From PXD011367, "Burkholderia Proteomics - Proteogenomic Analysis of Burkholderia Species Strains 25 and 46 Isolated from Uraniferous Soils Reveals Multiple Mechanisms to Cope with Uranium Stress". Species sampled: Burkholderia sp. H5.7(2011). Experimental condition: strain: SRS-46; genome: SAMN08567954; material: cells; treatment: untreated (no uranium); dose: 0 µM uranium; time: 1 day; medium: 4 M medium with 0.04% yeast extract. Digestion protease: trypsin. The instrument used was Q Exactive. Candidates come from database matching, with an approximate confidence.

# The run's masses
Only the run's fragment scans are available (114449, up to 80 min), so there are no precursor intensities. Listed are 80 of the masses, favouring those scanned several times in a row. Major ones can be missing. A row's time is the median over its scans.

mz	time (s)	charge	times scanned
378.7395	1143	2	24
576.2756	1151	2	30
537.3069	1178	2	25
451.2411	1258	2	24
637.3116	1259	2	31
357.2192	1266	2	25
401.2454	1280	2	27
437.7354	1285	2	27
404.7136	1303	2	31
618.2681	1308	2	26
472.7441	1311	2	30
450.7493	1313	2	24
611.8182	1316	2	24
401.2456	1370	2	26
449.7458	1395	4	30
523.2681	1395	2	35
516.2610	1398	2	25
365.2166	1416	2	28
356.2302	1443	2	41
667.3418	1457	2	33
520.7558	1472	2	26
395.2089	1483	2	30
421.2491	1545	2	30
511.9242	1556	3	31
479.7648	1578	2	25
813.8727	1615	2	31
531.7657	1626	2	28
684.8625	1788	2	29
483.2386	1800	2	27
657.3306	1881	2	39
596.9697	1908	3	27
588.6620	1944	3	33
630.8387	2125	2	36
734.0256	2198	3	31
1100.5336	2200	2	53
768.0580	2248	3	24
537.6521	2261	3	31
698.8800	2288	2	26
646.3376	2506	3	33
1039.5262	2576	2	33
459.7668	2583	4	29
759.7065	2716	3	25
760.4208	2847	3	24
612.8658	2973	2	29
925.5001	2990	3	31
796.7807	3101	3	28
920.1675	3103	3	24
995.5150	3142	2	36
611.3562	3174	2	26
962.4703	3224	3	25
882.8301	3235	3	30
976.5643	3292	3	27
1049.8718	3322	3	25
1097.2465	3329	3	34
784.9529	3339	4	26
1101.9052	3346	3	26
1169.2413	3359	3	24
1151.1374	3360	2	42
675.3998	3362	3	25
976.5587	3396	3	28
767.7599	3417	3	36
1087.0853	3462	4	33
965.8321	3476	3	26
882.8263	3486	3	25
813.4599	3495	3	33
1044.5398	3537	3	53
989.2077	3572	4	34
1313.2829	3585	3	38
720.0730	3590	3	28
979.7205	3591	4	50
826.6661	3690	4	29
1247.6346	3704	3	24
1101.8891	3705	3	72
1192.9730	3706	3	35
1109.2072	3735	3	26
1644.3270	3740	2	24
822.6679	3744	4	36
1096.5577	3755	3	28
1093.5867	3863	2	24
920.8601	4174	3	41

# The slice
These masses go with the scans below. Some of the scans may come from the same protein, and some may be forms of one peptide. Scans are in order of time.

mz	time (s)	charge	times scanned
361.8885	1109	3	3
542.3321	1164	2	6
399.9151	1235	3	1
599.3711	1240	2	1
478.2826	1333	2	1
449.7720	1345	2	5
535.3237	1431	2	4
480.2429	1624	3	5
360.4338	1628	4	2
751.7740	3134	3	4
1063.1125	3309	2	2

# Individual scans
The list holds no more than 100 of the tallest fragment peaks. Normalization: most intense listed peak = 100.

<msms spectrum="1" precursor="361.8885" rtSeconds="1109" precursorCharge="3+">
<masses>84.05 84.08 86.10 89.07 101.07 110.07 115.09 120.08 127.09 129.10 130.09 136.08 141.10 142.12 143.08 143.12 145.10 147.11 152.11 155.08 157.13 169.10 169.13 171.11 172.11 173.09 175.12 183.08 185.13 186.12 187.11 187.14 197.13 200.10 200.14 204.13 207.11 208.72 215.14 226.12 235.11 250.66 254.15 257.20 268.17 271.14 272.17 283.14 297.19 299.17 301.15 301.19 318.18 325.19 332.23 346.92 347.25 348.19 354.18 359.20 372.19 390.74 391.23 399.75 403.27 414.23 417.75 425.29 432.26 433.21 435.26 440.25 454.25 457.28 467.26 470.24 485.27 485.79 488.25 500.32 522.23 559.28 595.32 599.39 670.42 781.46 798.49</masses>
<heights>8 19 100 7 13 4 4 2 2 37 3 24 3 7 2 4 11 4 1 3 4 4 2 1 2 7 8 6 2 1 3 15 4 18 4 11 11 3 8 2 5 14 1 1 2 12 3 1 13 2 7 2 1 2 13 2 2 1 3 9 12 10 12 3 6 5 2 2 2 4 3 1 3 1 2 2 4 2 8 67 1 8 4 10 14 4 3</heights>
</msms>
Fragment ions: 147.11 [y1+]; 332.23 [y2+]; 403.27 [y3+]; 500.32 [y4+]; 250.66 [y4++]; 599.39 [y5+]; 670.42 [y6+]; 798.49 [y7+]; 399.75 [y7++]; 435.26 [y8++]; 485.79 [y9++]; 215.14 [b2+]; 414.23 [b4+]; 485.27 [b5+]; 129.10 [y1-H2O+]; 130.09 [y1-NH3+]; 781.46 [y7-NH3+]; 391.23 [y7-NH3++]; 197.13 [b2-H2O+]; 268.17 [b3-H2O+]; 467.26 [b5-H2O+]; 187.14 [a2+]; 457.28 [a5+]; 141.10 [int(PA-CO)]; 143.12 [int(AV-CO)]; 145.10 [int(TA-CO)]; 155.08 [int(TA-H2O)]; 169.10 [int(PA)]; 171.11 [int(AV)]; 172.11 [int(AQ-CO)]; 173.09 [int(TA)]; 200.10 [int(AQ)]; 271.14 [int(AQA)]; 283.14 [int(TAQ-H2O)]; 299.17 [int(QAV)]; 301.15 [int(TAQ)]; 372.19 [int(TAQA)]; 84.05 [immonium Q-NH3]; 84.08 [immonium K-NH3]; 86.10 [immonium L/I]; 101.07 [immonium Q]
Possible identities:
1. ITAQAVPAK(cam)K (likely)
Source protein: DNA-binding protein (BGV66_02630, A0A118VFC0, Burkholderia ubonensis), if the peptide is right

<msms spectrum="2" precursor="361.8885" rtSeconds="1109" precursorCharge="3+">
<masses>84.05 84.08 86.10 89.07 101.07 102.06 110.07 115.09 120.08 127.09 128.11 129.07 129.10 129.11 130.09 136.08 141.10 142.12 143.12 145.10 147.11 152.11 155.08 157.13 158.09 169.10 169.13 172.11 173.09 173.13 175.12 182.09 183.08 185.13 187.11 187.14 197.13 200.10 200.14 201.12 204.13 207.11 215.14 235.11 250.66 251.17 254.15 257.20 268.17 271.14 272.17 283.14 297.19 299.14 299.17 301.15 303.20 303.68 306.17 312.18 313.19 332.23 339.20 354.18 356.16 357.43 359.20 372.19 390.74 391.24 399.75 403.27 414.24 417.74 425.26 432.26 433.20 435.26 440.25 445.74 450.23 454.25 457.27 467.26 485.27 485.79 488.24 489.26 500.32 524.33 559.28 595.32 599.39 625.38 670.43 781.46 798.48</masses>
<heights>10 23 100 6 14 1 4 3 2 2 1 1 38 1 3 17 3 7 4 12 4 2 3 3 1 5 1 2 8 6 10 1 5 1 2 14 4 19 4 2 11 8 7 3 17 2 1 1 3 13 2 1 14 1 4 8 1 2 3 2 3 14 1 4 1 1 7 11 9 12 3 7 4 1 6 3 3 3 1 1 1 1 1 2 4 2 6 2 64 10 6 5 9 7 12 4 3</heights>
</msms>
Fragment ions: 147.11 [y1+]; 332.23 [y2+]; 403.27 [y3+]; 500.32 [y4+]; 250.66 [y4++]; 599.39 [y5+]; 670.43 [y6+]; 798.48 [y7+]; 399.75 [y7++]; 435.26 [y8++]; 485.79 [y9++]; 215.14 [b2+]; 414.24 [b4+]; 485.27 [b5+]; 129.10 [y1-H2O+]; 130.09 [y1-NH3+]; 781.46 [y7-NH3+]; 391.24 [y7-NH3++]; 197.13 [b2-H2O+]; 268.17 [b3-H2O+]; 467.26 [b5-H2O+]; 187.14 [a2+]; 457.27 [a5+]; 141.10 [int(PA-CO)]; 145.10 [int(TA-CO)]; 155.08 [int(TA-H2O)]; 169.10 [int(PA)]; 172.11 [int(AQ-CO)]; 173.09 [int(TA)]; 200.10 [int(AQ)]; 271.14 [int(AQA)]; 283.14 [int(TAQ-H2O)]; 299.17 [int(QAV)]; 301.15 [int(TAQ)]; 339.20 [int(AVPA)]; 372.19 [int(TAQA)]; 84.05 [immonium Q-NH3]; 84.08 [immonium K-NH3]; 86.10 [immonium L/I]; 101.07 [immonium Q]
Possible identities:
1. ITAQAVPAK(cam)K (likely)
Source protein: DNA-binding protein (BGV66_02630, A0A118VFC0, Burkholderia ubonensis), if the peptide is right

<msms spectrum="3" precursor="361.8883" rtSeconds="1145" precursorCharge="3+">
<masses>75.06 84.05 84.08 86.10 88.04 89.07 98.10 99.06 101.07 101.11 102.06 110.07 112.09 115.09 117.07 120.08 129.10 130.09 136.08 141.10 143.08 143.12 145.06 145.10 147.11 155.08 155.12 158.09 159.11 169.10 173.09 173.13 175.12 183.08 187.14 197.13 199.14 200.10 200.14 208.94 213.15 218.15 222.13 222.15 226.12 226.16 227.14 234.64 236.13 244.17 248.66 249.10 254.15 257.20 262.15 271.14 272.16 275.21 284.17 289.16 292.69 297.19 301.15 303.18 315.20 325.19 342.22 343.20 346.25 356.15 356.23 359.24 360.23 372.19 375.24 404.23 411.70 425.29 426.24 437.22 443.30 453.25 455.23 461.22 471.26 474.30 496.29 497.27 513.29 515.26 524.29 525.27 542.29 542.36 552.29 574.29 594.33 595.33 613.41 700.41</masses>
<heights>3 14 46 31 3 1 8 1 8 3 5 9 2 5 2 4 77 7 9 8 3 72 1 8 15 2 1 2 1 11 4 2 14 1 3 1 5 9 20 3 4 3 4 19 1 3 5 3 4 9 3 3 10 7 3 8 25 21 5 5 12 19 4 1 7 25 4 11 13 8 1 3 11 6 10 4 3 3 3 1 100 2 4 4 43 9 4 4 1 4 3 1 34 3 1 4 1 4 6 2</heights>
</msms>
Fragment ions: 147.11 [y1+]; 275.21 [y2+]; 346.25 [y3+]; 443.30 [y4+]; 222.15 [y4++]; 542.36 [y5+]; 613.41 [y6+]; 272.16 [b2+]; 343.20 [b3+]; 471.26 [b4+]; 542.29 [b5+]; 129.10 [y1-H2O+]; 130.09 [y1-NH3+]; 257.20 [y2-H2O+]; 425.29 [y4-H2O+]; 254.15 [b2-H2O+]; 325.19 [b3-H2O+]; 453.25 [b4-H2O+]; 524.29 [b5-H2O+]; 143.12 [a1+]; 244.17 [a2+]; 315.20 [a3+]; 141.10 [int(PA-CO)]; 145.10 [int(TA-CO)]; 155.08 [int(TA-H2O)]; 169.10 [int(PA)]; 173.09 [int(TA)]; 197.13 [int(VP)]; 200.10 [int(AQ)]; 200.14 [int(AK)]; 271.14 [int(AQA)]; 297.19 [int(PAK)]; 301.15 [int(TAQ)]; 372.19 [int(TAQA)]; 84.05 [immonium Q-NH3]; 84.08 [immonium K-NH3]; 86.10 [immonium L/I]; 101.07 [immonium Q]; 101.11 [immonium K]
Possible identities:
1. (cam)-ITAQAVPAKK (likely)
Source protein: DNA-binding protein (BGV66_02630, A0A118VFC0, Burkholderia ubonensis), if the peptide is right

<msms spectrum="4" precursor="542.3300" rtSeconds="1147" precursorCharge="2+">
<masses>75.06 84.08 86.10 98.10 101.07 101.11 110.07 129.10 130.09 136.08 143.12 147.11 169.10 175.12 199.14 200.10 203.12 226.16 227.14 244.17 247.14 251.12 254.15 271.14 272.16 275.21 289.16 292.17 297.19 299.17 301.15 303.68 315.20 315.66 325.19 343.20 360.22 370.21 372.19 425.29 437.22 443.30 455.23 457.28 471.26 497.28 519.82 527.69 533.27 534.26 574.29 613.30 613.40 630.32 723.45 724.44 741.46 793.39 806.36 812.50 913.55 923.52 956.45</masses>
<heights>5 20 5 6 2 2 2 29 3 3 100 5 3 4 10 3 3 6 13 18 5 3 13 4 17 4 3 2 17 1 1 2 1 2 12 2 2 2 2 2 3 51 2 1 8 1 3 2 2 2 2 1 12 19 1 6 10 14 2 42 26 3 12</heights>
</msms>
Fragment ions: 147.11 [y1+]; 275.21 [y2+]; 443.30 [y4+]; 613.40 [y6+]; 741.46 [y7+]; 812.50 [y8+]; 913.55 [y9+]; 457.28 [y9++]; 272.16 [b2+]; 343.20 [b3+]; 471.26 [b4+]; 129.10 [y1-H2O+]; 130.09 [y1-NH3+]; 425.29 [y4-H2O+]; 724.44 [y7-NH3+]; 254.15 [b2-H2O+]; 325.19 [b3-H2O+]; 143.12 [a1+]; 244.17 [a2+]; 315.20 [a3+]; 169.10 [int(PA)]; 200.10 [int(AQ)]; 271.14 [int(AQA)]; 297.19 [int(PAK)]; 299.17 [int(QAV)]; 301.15 [int(TAQ)]; 370.21 [int(AQAV)]; 372.19 [int(TAQA)]; 84.08 [immonium K-NH3]; 86.10 [immonium L/I]; 101.07 [immonium Q]; 101.11 [immonium K]
Possible identities:
1. (cam)-ITAQAVPAKK (very likely)
Source protein: DNA-binding protein (BGV66_02630, A0A118VFC0, Burkholderia ubonensis)

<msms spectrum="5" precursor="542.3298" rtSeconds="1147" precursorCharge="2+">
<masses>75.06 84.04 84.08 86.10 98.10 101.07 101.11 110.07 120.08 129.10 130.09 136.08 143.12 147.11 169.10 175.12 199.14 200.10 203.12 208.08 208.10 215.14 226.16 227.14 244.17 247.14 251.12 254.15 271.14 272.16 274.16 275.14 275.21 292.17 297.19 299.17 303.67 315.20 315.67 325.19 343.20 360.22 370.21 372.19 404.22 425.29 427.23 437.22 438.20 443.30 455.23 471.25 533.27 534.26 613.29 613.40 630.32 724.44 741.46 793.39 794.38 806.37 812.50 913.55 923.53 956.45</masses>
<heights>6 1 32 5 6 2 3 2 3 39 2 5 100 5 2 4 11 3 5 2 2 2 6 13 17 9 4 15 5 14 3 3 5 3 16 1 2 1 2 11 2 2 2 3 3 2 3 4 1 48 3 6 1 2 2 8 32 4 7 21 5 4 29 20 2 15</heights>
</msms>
Same precursor as scan 4 and at about the same time. The peaks in common include scan 4's b4+, y1+, y2+, y4+, y6+, y7+, y8+ and y9+.
Fragment ions: 147.11 [y1+]; 275.21 [y2+]; 443.30 [y4+]; 613.40 [y6+]; 741.46 [y7+]; 812.50 [y8+]; 913.55 [y9+]; 272.16 [b2+]; 343.20 [b3+]; 471.25 [b4+]; 129.10 [y1-H2O+]; 130.09 [y1-NH3+]; 425.29 [y4-H2O+]; 724.44 [y7-NH3+]; 254.15 [b2-H2O+]; 325.19 [b3-H2O+]; 143.12 [a1+]; 244.17 [a2+]; 315.20 [a3+]; 169.10 [int(PA)]; 200.10 [int(AQ)]; 271.14 [int(AQA)]; 297.19 [int(PAK)]; 299.17 [int(QAV)]; 370.21 [int(AQAV)]; 372.19 [int(TAQA)]; 84.04 [immonium Q-NH3]; 84.08 [immonium K-NH3]; 86.10 [immonium L/I]; 101.07 [immonium Q]; 101.11 [immonium K]
Possible identities:
1. (cam)-ITAQAVPAKK (very likely)
Source protein: DNA-binding protein (BGV66_02630, A0A118VFC0, Burkholderia ubonensis)

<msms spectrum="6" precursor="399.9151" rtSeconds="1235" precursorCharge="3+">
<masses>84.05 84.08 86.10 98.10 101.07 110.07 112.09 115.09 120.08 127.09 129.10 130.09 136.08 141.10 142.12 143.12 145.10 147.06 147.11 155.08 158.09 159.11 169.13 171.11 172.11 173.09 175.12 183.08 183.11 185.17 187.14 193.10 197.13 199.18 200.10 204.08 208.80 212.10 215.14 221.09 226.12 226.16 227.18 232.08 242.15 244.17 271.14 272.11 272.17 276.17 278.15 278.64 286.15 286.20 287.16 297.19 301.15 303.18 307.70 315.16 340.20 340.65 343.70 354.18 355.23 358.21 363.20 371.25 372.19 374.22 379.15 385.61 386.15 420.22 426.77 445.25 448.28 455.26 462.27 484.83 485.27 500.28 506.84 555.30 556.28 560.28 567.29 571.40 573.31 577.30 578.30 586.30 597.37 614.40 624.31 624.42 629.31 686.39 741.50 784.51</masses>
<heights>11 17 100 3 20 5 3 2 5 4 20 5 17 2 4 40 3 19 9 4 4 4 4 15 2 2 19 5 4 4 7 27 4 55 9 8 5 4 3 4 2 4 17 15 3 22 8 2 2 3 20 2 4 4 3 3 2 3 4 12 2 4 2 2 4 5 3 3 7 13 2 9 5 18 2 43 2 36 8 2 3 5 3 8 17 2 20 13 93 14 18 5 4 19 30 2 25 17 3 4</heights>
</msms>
Fragment ions: 147.11 [y1+]; 614.40 [y5+]; 307.70 [y5++]; 784.51 [y7+]; 215.14 [b2+]; 485.27 [b5+]; 462.27 [b9++]; 129.10 [y1-H2O+]; 130.09 [y1-NH3+]; 597.37 [y5-NH3+]; 448.28 [y8-NH3++]; 197.13 [b2-H2O+]; 187.14 [a2+]; 84.05 [immonium Q-NH3]; 84.08 [immonium K-NH3]; 86.10 [immonium L/I]; 101.07 [immonium Q]
Possible identities:
1. ITAQAVPAK(carb)KK (long shot)
2. ITAQAVPAKK(carb)K (long shot)
Source protein: DNA-binding protein (BGV66_02630, A0A118VFC0, Burkholderia ubonensis), if the peptide is right

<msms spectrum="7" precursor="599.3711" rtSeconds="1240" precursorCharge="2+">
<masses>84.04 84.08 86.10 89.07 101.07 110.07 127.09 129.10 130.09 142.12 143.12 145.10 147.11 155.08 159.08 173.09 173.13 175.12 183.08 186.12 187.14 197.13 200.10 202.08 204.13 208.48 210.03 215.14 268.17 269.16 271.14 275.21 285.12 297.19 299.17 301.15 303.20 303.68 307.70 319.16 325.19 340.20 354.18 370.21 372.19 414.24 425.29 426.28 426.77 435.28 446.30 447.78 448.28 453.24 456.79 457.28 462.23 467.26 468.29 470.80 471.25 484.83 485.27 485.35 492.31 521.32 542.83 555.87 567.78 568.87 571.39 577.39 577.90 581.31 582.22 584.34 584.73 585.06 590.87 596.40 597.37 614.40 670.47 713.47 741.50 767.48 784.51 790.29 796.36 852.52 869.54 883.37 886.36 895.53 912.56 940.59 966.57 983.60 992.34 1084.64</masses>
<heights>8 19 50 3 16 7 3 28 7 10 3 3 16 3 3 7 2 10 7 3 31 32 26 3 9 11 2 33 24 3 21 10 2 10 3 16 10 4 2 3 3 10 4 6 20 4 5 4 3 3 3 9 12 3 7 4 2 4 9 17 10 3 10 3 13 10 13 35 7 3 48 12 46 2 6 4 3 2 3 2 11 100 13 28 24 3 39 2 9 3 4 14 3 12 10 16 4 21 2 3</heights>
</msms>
Fragment ions: 147.11 [y1+]; 275.21 [y2+]; 446.30 [y3+]; 614.40 [y5+]; 307.70 [y5++]; 713.47 [y6+]; 784.51 [y7+]; 912.56 [y8+]; 456.79 [y8++]; 983.60 [y9+]; 492.31 [y9++]; 1084.64 [y10+]; 542.83 [y10++]; 215.14 [b2+]; 414.24 [b4+]; 485.27 [b5+]; 584.34 [b6+]; 129.10 [y1-H2O+]; 130.09 [y1-NH3+]; 597.37 [y5-NH3+]; 767.48 [y7-NH3+]; 895.53 [y8-NH3+]; 448.28 [y8-NH3++]; 966.57 [y9-NH3+]; 197.13 [b2-H2O+]; 268.17 [b3-H2O+]; 467.26 [b5-H2O+]; 187.14 [a2+]; 145.10 [int(TA-CO)]; 155.08 [int(TA-H2O)]; 173.09 [int(TA)]; 200.10 [int(AQ)]; 271.14 [int(AQA)]; 299.17 [int(QAV)]; 301.15 [int(TAQ)]; 340.20 [int(PAK(carb))]; 370.21 [int(AQAV)]; 372.19 [int(TAQA)]; 468.29 [int(PAK(carb)K)]; 84.04 [immonium Q-NH3]; 84.08 [immonium K-NH3]; 86.10 [immonium L/I]; 101.07 [immonium Q]
Possible identities:
1. ITAQAVPAK(carb)KK (very likely)
Source protein: DNA-binding protein (BGV66_02630, A0A118VFC0, Burkholderia ubonensis)

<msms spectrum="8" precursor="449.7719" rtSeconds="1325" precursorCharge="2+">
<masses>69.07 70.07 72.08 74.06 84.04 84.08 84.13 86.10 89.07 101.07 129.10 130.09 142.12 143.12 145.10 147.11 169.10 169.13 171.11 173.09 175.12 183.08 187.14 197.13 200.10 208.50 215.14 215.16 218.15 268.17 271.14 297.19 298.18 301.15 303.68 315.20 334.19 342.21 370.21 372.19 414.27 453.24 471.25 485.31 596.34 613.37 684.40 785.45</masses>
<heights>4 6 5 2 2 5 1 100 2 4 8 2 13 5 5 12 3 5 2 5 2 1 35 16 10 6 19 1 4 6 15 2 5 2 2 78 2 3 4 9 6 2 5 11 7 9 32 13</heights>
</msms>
Against scan 7, this peptide measures about 299.20 Da lighter. Shared peaks include scan 7's b2+ and y1+. Shifted by that mass: scan 7's y5+ to 315.20 (y3+ here), y6+ to 414.27 (y4+ here), y7+ to 485.31 (y5+ here), y8+ to 613.37 (y6+ here), y9+ to 684.40 (y7+ here).
Fragment ions: 147.11 [y1+]; 218.15 [y2+]; 315.20 [y3+]; 414.27 [y4+]; 485.31 [y5+]; 613.37 [y6+]; 684.40 [y7+]; 785.45 [y8+]; 215.14 [b2+]; 129.10 [y1-H2O+]; 130.09 [y1-NH3+]; 297.19 [y3-H2O+]; 596.34 [y6-NH3+]; 334.19 [y7-NH3++]; 197.13 [b2-H2O+]; 268.17 [b3-H2O+]; 187.14 [a2+]; 143.12 [int(AV-CO)]; 145.10 [int(TA-CO)]; 169.10 [int(PA)]; 171.11 [int(AV)]; 173.09 [int(TA)]; 200.10 [int(AQ)]; 271.14 [int(AQA)]; 301.15 [int(TAQ)]; 370.21 [int(AQAV)]; 372.19 [int(TAQA)]; 70.07 [immonium P]; 72.08 [immonium V]; 74.06 [immonium T]; 84.04 [immonium Q-NH3]; 84.08 [immonium K-NH3]; 86.10 [immonium L/I]; 101.07 [immonium Q]
Possible identities:
1. ITAQAVPAK (near certain)
Source protein: DNA-binding protein (BGV66_02630, A0A118VFC0, Burkholderia ubonensis)

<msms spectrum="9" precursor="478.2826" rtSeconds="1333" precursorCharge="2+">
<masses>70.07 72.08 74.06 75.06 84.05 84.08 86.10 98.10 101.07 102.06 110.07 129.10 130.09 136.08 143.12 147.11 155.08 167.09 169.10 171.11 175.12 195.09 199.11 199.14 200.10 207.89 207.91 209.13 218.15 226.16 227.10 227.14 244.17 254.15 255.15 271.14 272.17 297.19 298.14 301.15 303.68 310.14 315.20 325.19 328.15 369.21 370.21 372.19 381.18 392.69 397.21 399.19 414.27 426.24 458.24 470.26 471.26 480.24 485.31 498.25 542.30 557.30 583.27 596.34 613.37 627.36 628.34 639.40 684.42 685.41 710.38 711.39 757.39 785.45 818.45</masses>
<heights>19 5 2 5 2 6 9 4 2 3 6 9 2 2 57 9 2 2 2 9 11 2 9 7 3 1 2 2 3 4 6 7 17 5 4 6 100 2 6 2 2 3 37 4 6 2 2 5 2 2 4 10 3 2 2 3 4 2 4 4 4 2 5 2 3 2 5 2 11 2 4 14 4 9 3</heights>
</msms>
Compared with scan 8, the neutral mass is about 57.02 Da heavier. Shared peaks include that scan's y1+, y2+, y3+, y4+, y5+, y6+ and y8+.
Fragment ions: 147.11 [y1+]; 218.15 [y2+]; 315.20 [y3+]; 414.27 [y4+]; 485.31 [y5+]; 613.37 [y6+]; 785.45 [y8+]; 171.11 [b1+]; 471.26 [b4+]; 542.30 [b5+]; 129.10 [y1-H2O+]; 130.09 [y1-NH3+]; 297.19 [y3-H2O+]; 596.34 [y6-NH3+]; 254.15 [b2-H2O+]; 325.19 [b3-H2O+]; 143.12 [a1+]; 244.17 [a2+]; 169.10 [int(PA)]; 200.10 [int(AQ)]; 271.14 [int(AQA)]; 301.15 [int(TAQ)]; 370.21 [int(AQAV)]; 372.19 [int(TAQA)]; 70.07 [immonium P]; 72.08 [immonium V]; 74.06 [immonium T]; 84.05 [immonium Q-NH3]; 84.08 [immonium K-NH3]; 86.10 [immonium L/I]; 101.07 [immonium Q]
Possible identities:
1. (cam)-ITAQAVPAK (very likely)
Source protein: DNA-binding protein (BGV66_02630, A0A118VFC0, Burkholderia ubonensis)

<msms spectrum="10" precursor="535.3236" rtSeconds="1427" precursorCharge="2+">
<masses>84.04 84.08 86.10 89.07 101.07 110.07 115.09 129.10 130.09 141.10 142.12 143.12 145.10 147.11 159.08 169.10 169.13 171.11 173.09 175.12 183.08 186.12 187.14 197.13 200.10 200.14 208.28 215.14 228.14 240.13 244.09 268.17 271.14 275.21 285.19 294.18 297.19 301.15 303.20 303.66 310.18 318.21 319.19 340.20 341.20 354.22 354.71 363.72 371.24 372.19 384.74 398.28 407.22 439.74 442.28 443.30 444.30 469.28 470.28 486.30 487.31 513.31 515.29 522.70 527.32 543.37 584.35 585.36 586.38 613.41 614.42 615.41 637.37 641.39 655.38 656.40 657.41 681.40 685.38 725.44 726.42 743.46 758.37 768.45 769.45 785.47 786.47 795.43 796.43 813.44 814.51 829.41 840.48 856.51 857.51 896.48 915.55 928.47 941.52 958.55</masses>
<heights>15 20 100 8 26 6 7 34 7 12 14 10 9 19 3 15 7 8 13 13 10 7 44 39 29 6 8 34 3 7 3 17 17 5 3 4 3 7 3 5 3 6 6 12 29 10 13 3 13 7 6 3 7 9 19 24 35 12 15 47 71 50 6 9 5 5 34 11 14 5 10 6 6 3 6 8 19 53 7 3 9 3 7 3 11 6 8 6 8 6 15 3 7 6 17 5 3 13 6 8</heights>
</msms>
Against scan 7, the neutral mass is about 128.09 Da lighter. Shared peaks include scan 7's b2+, b6+ and y1+. Shifted by that mass: that scan's y3+ to 318.21 (y2+ here), y5+ to 486.30 (y4+ here), y6+ to 585.36 (y5+ here), y7+ to 656.40 (y6+ here).
Fragment ions: 147.11 [y1+]; 318.21 [y2+]; 486.30 [y4+]; 585.36 [y5+]; 656.40 [y6+]; 215.14 [b2+]; 584.35 [b6+]; 681.40 [b7+]; 129.10 [y1-H2O+]; 130.09 [y1-NH3+]; 371.24 [y3-H2O+]; 469.28 [y4-NH3+]; 197.13 [b2-H2O+]; 268.17 [b3-H2O+]; 187.14 [a2+]; 271.14 [int(AQA)]; 301.15 [int(TAQ)]; 340.20 [int(PAK(carb))]; 372.19 [int(TAQA)]; 84.04 [immonium Q-NH3]; 84.08 [immonium K-NH3]; 86.10 [immonium L/I]; 101.07 [immonium Q]
Possible identities:
1. ITAQAVPAK(carb)K (very likely)
Source protein: DNA-binding protein (BGV66_02630, A0A118VFC0, Burkholderia ubonensis)

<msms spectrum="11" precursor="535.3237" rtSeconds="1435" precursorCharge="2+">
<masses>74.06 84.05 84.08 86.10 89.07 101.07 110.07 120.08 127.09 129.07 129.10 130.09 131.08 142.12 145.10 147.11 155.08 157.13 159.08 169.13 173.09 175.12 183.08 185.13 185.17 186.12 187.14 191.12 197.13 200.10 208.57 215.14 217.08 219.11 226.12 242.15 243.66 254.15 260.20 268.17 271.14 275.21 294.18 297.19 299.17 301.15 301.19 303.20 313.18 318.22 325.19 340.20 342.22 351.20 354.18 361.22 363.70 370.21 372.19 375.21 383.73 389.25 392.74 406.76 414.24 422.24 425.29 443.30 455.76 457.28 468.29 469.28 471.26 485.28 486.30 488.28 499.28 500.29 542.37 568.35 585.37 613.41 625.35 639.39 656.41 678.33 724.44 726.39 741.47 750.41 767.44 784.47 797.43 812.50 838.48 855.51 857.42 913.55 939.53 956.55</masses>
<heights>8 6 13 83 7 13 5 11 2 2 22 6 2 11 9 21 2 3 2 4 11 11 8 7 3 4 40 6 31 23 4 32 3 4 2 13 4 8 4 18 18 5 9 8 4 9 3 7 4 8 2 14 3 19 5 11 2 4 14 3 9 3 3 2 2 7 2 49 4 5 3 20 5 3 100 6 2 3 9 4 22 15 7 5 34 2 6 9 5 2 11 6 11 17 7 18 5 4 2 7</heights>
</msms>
The same precursor as scan 10 and at about the same time. Shared peaks include that scan's b2+, y1+, y2+, y4+, y5+ and y6+.
Fragment ions: 147.11 [y1+]; 318.22 [y2+]; 389.25 [y3+]; 486.30 [y4+]; 585.37 [y5+]; 656.41 [y6+]; 784.47 [y7+]; 392.74 [y7++]; 855.51 [y8+]; 956.55 [y9+]; 215.14 [b2+]; 414.24 [b4+]; 485.28 [b5+]; 129.10 [y1-H2O+]; 130.09 [y1-NH3+]; 301.19 [y2-NH3+]; 468.29 [y4-H2O+]; 469.28 [y4-NH3+]; 568.35 [y5-NH3+]; 639.39 [y6-NH3+]; 767.44 [y7-NH3+]; 838.48 [y8-NH3+]; 939.53 [y9-NH3+]; 197.13 [b2-H2O+]; 268.17 [b3-H2O+]; 187.14 [a2+]; 457.28 [a5+]; 145.10 [int(TA-CO)]; 155.08 [int(TA-H2O)]; 173.09 [int(TA)]; 200.10 [int(AQ)]; 271.14 [int(AQA)]; 299.17 [int(QAV)]; 301.15 [int(TAQ)]; 340.20 [int(PAK(carb))]; 370.21 [int(AQAV)]; 372.19 [int(TAQA)]; 74.06 [immonium T]; 84.05 [immonium Q-NH3]; 84.08 [immonium K-NH3]; 86.10 [immonium L/I]; 101.07 [immonium Q]
Possible identities:
1. ITAQAVPAK(carb)K (very likely)
Source protein: DNA-binding protein (BGV66_02630, A0A118VFC0, Burkholderia ubonensis)

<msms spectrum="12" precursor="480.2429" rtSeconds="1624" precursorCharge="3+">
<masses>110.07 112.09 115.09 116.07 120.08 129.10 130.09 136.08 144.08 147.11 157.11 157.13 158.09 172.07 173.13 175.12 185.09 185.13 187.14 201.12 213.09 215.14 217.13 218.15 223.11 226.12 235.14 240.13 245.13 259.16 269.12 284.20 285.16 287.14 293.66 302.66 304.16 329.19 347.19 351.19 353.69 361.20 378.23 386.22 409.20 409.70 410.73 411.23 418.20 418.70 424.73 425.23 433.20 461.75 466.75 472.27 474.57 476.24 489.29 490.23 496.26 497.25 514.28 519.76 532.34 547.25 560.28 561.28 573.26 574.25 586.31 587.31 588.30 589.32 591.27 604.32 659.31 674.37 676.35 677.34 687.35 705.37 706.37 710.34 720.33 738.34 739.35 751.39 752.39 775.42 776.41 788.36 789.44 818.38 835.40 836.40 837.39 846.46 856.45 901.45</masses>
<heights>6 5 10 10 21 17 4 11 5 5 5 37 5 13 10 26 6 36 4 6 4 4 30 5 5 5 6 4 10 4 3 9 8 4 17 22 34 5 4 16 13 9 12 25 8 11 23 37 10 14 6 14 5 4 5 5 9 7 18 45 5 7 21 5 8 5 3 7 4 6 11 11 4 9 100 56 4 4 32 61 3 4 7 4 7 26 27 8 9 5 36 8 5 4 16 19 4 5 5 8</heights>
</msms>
Fragment ions: 175.12 [y1+]; 304.16 [y2+]; 433.20 [y3+]; 490.23 [y4+]; 591.27 [y5+]; 738.34 [y6+]; 835.40 [y7+]; 418.20 [y7++]; 361.20 [b3+]; 489.29 [b4+]; 604.32 [b5+]; 302.66 [b5++]; 351.19 [b6++]; 424.73 [b7++]; 158.09 [y1-NH3+]; 287.14 [y2-NH3+]; 573.26 [y5-H2O+]; 574.25 [y5-NH3+]; 720.33 [y6-H2O+]; 409.20 [y7-H2O++]; 144.08 [b2-NH3++]; 472.27 [b4-NH3+]; 586.31 [b5-H2O+]; 293.66 [b5-H2O++]; 112.09 [immonium R-NH3]; 120.08 [immonium F]
Possible identities:
1. RFGKDPFTGEER (near certain)
Source protein: DNA-binding protein (BGV66_02630, A0A118VFC0, Burkholderia ubonensis)
Apparently also in the isolation window: NGLSLEEAK, charge 2, m/z 480.75; its peaks: 147.11 [y1+]; 172.07 [b2+]; 218.15 [y2+]; 285.16 [b3+]; 347.19 [y3+]; 476.24 [y4+]; 589.32 [y5+]; 676.35 [y6+]; 789.44 [y7+]; 846.46 [y8+]

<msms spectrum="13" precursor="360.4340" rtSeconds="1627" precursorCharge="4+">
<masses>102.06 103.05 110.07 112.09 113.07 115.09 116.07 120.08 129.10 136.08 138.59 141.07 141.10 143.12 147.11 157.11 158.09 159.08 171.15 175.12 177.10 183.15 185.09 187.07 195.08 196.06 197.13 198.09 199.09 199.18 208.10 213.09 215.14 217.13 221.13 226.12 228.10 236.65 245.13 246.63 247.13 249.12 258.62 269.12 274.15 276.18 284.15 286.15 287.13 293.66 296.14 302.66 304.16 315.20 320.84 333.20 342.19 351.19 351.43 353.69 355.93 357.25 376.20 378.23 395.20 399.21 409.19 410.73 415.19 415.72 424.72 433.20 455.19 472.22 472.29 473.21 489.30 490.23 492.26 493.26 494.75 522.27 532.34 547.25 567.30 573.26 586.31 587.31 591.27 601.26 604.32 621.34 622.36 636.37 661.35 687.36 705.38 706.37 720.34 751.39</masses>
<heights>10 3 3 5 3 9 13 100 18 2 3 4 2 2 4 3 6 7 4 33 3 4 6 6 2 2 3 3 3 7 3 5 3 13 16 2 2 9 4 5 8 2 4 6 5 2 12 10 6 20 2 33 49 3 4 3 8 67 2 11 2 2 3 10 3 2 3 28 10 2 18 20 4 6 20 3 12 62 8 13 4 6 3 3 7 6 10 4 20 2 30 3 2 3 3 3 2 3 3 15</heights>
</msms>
The same neutral mass as scan 12, in a different charge state and at about the same time. Recurring here: that scan's b5++, b6++, b7++, y1+, y2+, y3+, y4+ and y5+.
Fragment ions: 175.12 [y1+]; 304.16 [y2+]; 433.20 [y3+]; 490.23 [y4+]; 591.27 [y5+]; 296.14 [y5++]; 489.30 [b4+]; 604.32 [b5+]; 302.66 [b5++]; 351.19 [b6++]; 424.72 [b7++]; 157.11 [y1-H2O+]; 158.09 [y1-NH3+]; 286.15 [y2-H2O+]; 287.13 [y2-NH3+]; 415.19 [y3-H2O+]; 208.10 [y3-H2O++]; 472.22 [y4-H2O+]; 573.26 [y5-H2O+]; 720.34 [y6-H2O+]; 586.31 [b5-H2O+]; 293.66 [b5-H2O++]; 342.19 [b6-H2O++]; 415.72 [b7-H2O++]; 494.75 [b9-H2O++]; 276.18 [a2+]; 333.20 [a3+]; 355.93 [p-H2O++++]; 141.07 [int(TG-H2O)]; 159.08 [int(TG)]; 185.09 [int(DP-CO)]; 187.07 [int(GE)]; 213.09 [int(DP)]; 217.13 [int(PF-CO)]; 221.13 [int(FT-CO)]; 245.13 [int(PF)]; 249.12 [int(FT)]; 102.06 [immonium E]; 112.09 [immonium R-NH3]; 120.08 [immonium F]
Possible identities:
1. RFGKDPFTGEER (near certain)
Source protein: DNA-binding protein (BGV66_02630, A0A118VFC0, Burkholderia ubonensis)

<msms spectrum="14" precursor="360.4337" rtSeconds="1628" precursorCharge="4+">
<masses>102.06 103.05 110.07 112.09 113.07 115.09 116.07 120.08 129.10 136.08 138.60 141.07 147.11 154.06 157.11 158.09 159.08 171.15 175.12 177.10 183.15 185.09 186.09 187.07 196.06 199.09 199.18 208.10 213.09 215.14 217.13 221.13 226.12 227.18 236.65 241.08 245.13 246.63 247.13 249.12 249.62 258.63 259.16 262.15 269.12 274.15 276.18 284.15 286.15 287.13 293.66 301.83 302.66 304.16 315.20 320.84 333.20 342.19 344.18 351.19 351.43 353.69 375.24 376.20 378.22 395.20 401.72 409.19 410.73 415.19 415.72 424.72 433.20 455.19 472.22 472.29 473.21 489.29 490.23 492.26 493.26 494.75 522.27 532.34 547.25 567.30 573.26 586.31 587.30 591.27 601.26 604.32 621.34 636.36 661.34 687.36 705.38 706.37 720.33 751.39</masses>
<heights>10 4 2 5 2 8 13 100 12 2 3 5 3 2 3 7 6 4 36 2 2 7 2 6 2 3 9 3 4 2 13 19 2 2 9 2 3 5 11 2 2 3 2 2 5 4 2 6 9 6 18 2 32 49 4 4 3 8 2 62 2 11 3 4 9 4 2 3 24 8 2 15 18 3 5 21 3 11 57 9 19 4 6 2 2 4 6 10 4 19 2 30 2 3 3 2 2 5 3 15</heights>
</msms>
The same neutral mass as scan 12, at another charge and at about the same time. Recurring here: that scan's b5++, b6++, b7++, y1+, y2+, y3+, y4+ and y5+.
Fragment ions: 175.12 [y1+]; 304.16 [y2+]; 433.20 [y3+]; 490.23 [y4+]; 591.27 [y5+]; 489.29 [b4+]; 604.32 [b5+]; 302.66 [b5++]; 351.19 [b6++]; 424.72 [b7++]; 157.11 [y1-H2O+]; 158.09 [y1-NH3+]; 286.15 [y2-H2O+]; 287.13 [y2-NH3+]; 415.19 [y3-H2O+]; 208.10 [y3-H2O++]; 472.22 [y4-H2O+]; 573.26 [y5-H2O+]; 720.33 [y6-H2O+]; 409.19 [y7-H2O++]; 586.31 [b5-H2O+]; 293.66 [b5-H2O++]; 342.19 [b6-H2O++]; 415.72 [b7-H2O++]; 494.75 [b9-H2O++]; 276.18 [a2+]; 333.20 [a3+]; 141.07 [int(TG-H2O)]; 159.08 [int(TG)]; 185.09 [int(DP-CO)]; 187.07 [int(GE)]; 213.09 [int(DP)]; 217.13 [int(PF-CO)]; 221.13 [int(FT-CO)]; 245.13 [int(PF)]; 249.12 [int(FT)]; 102.06 [immonium E]; 112.09 [immonium R-NH3]; 120.08 [immonium F]
Possible identities:
1. RFGKDPFTGEER (near certain)
Source protein: DNA-binding protein (BGV66_02630, A0A118VFC0, Burkholderia ubonensis)

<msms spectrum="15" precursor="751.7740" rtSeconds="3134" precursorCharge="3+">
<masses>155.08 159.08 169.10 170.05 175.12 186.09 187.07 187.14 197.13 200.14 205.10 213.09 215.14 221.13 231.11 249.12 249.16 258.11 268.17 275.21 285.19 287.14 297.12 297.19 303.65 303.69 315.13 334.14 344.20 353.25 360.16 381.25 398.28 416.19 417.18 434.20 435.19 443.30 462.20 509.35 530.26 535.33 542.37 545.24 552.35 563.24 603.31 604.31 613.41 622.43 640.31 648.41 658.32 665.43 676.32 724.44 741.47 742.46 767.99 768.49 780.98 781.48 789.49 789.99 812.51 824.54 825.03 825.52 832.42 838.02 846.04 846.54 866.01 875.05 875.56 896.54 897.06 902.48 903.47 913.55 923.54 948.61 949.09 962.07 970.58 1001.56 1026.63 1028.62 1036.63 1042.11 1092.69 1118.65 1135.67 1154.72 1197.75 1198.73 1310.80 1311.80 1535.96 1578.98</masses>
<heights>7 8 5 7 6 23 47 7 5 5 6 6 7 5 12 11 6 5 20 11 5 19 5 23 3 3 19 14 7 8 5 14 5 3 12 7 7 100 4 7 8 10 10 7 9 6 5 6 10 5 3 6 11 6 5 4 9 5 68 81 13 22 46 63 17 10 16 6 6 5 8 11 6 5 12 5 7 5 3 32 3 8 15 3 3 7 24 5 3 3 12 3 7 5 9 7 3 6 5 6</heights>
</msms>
Relative to scan 4, the neutral mass is about 1169.65 Da heavier. The peaks in common include scan 4's y2+, y4+, y6+, y7+, y8+ and y9+.
Fragment ions: 275.21 [y2+]; 443.30 [y4+]; 542.37 [y5+]; 613.41 [y6+]; 741.47 [y7+]; 812.51 [y8+]; 913.55 [y9+]; 1026.63 [y10+]; 1197.75 [y11+]; 1310.80 [y12+]; 789.49 [y15++]; 846.04 [y16++]; 896.54 [y17++]; 186.09 [b3+]; 315.13 [b4+]; 462.20 [b5+]; 563.24 [b6+]; 676.32 [b7+]; 724.44 [y7-NH3+]; 780.98 [y15-NH3++]; 297.12 [b4-H2O+]; 545.24 [b6-H2O+]; 658.32 [b7-H2O+]; 287.14 [a4+]; 434.20 [a5+]; 258.11 [int(AGE)]; 268.17 [int(LPG)]; 297.19 [int(PAK)]; 334.14 [int(GEF)]; 381.25 [int(LPGL)]; 398.28 [int(LLK(carb))]; 552.35 [int(PGLLK(carb))]; 665.43 [int(PGLLK(carb)I)]; 781.48 [y15-NH3++ iso1]; 789.99 [y15++ iso1]; 846.54 [y16++ iso1]
Possible identities:
1. GAGEFTLPGLLK(carb)ITAQAVPAKK (likely)
Source protein: DNA-binding protein (BGV66_02630, A0A118VFC0, Burkholderia ubonensis), if the peptide is right

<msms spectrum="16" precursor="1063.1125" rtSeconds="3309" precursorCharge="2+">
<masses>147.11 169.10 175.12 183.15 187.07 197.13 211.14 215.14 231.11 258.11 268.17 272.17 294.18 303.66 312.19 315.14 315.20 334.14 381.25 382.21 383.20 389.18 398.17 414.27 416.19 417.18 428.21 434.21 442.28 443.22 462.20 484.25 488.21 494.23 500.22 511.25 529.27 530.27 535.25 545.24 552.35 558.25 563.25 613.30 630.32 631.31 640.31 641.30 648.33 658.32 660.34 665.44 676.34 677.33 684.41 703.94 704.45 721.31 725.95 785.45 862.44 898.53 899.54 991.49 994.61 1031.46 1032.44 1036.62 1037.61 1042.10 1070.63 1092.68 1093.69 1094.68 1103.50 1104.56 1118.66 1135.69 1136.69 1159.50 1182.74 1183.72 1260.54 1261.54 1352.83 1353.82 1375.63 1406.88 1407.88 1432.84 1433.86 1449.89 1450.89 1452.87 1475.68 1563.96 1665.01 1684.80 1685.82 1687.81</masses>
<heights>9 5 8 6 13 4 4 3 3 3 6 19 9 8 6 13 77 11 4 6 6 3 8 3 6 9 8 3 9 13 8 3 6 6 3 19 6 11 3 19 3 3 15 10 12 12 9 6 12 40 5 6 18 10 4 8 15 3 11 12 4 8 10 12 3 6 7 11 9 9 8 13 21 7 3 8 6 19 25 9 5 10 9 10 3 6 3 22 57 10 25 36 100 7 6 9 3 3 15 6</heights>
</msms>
Compared with scan 9, this peptide measures about 1169.66 Da heavier. The peaks in common include scan 9's y1+, y3+, y4+ and y8+.
Fragment ions: 147.11 [y1+]; 315.20 [y3+]; 414.27 [y4+]; 684.41 [y7+]; 785.45 [y8+]; 898.53 [y9+]; 1352.83 [y13+]; 1449.89 [y14+]; 462.20 [b5+]; 563.25 [b6+]; 676.34 [b7+]; 1432.84 [y14-NH3+]; 545.24 [b6-H2O+]; 658.32 [b7-H2O+]; 434.21 [a5+]; 258.11 [int(AGE)]; 268.17 [int(LPG)]; 294.18 [int(TLP-H2O)]; 312.19 [int(TLP)]; 334.14 [int(GEF)]; 381.25 [int(LPGL)]; 552.35 [int(PGLLK(carb))]; 665.44 [int(PGLLK(carb)I)]
Possible identities:
1. GAGEFTLPGLLK(carb)ITAQAVPAK (very likely)
Source protein: DNA-binding protein (BGV66_02630, A0A118VFC0, Burkholderia ubonensis)

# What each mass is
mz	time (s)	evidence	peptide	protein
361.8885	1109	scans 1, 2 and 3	(cam)-ITAQAVPAKK (uncertain)	DNA-binding protein (A0A118VFC0), if the peptide is right
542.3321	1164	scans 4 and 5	(cam)-ITAQAVPAKK	DNA-binding protein (A0A118VFC0)
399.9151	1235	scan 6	ITAQAVPAK(carb)KK (only a guess)	DNA-binding protein (A0A118VFC0), if the peptide is right
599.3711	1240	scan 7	ITAQAVPAK(carb)KK	DNA-binding protein (A0A118VFC0)
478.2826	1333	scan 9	(cam)-ITAQAVPAK	DNA-binding protein (A0A118VFC0)
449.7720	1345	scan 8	ITAQAVPAK	DNA-binding protein (A0A118VFC0)
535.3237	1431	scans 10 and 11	ITAQAVPAK(carb)K	DNA-binding protein (A0A118VFC0)
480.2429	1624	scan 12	RFGKDPFTGEER	DNA-binding protein (A0A118VFC0)
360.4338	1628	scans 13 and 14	RFGKDPFTGEER	DNA-binding protein (A0A118VFC0)
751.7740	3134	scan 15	GAGEFTLPGLLK(carb)ITAQAVPAKK (uncertain)	DNA-binding protein (A0A118VFC0), if the peptide is right
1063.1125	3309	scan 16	GAGEFTLPGLLK(carb)ITAQAVPAK	DNA-binding protein (A0A118VFC0)

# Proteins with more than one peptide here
- Scans 4, 5, 7, 8, 9, 10, 11, 12, 13, 14 and 16: 5 peptides of DNA-binding protein (BGV66_02630, A0A118VFC0, Burkholderia ubonensis). These scans cover residues 89-123 of its 147 residues. Scans 1, 2, 3, 6 and 15 may belong here too.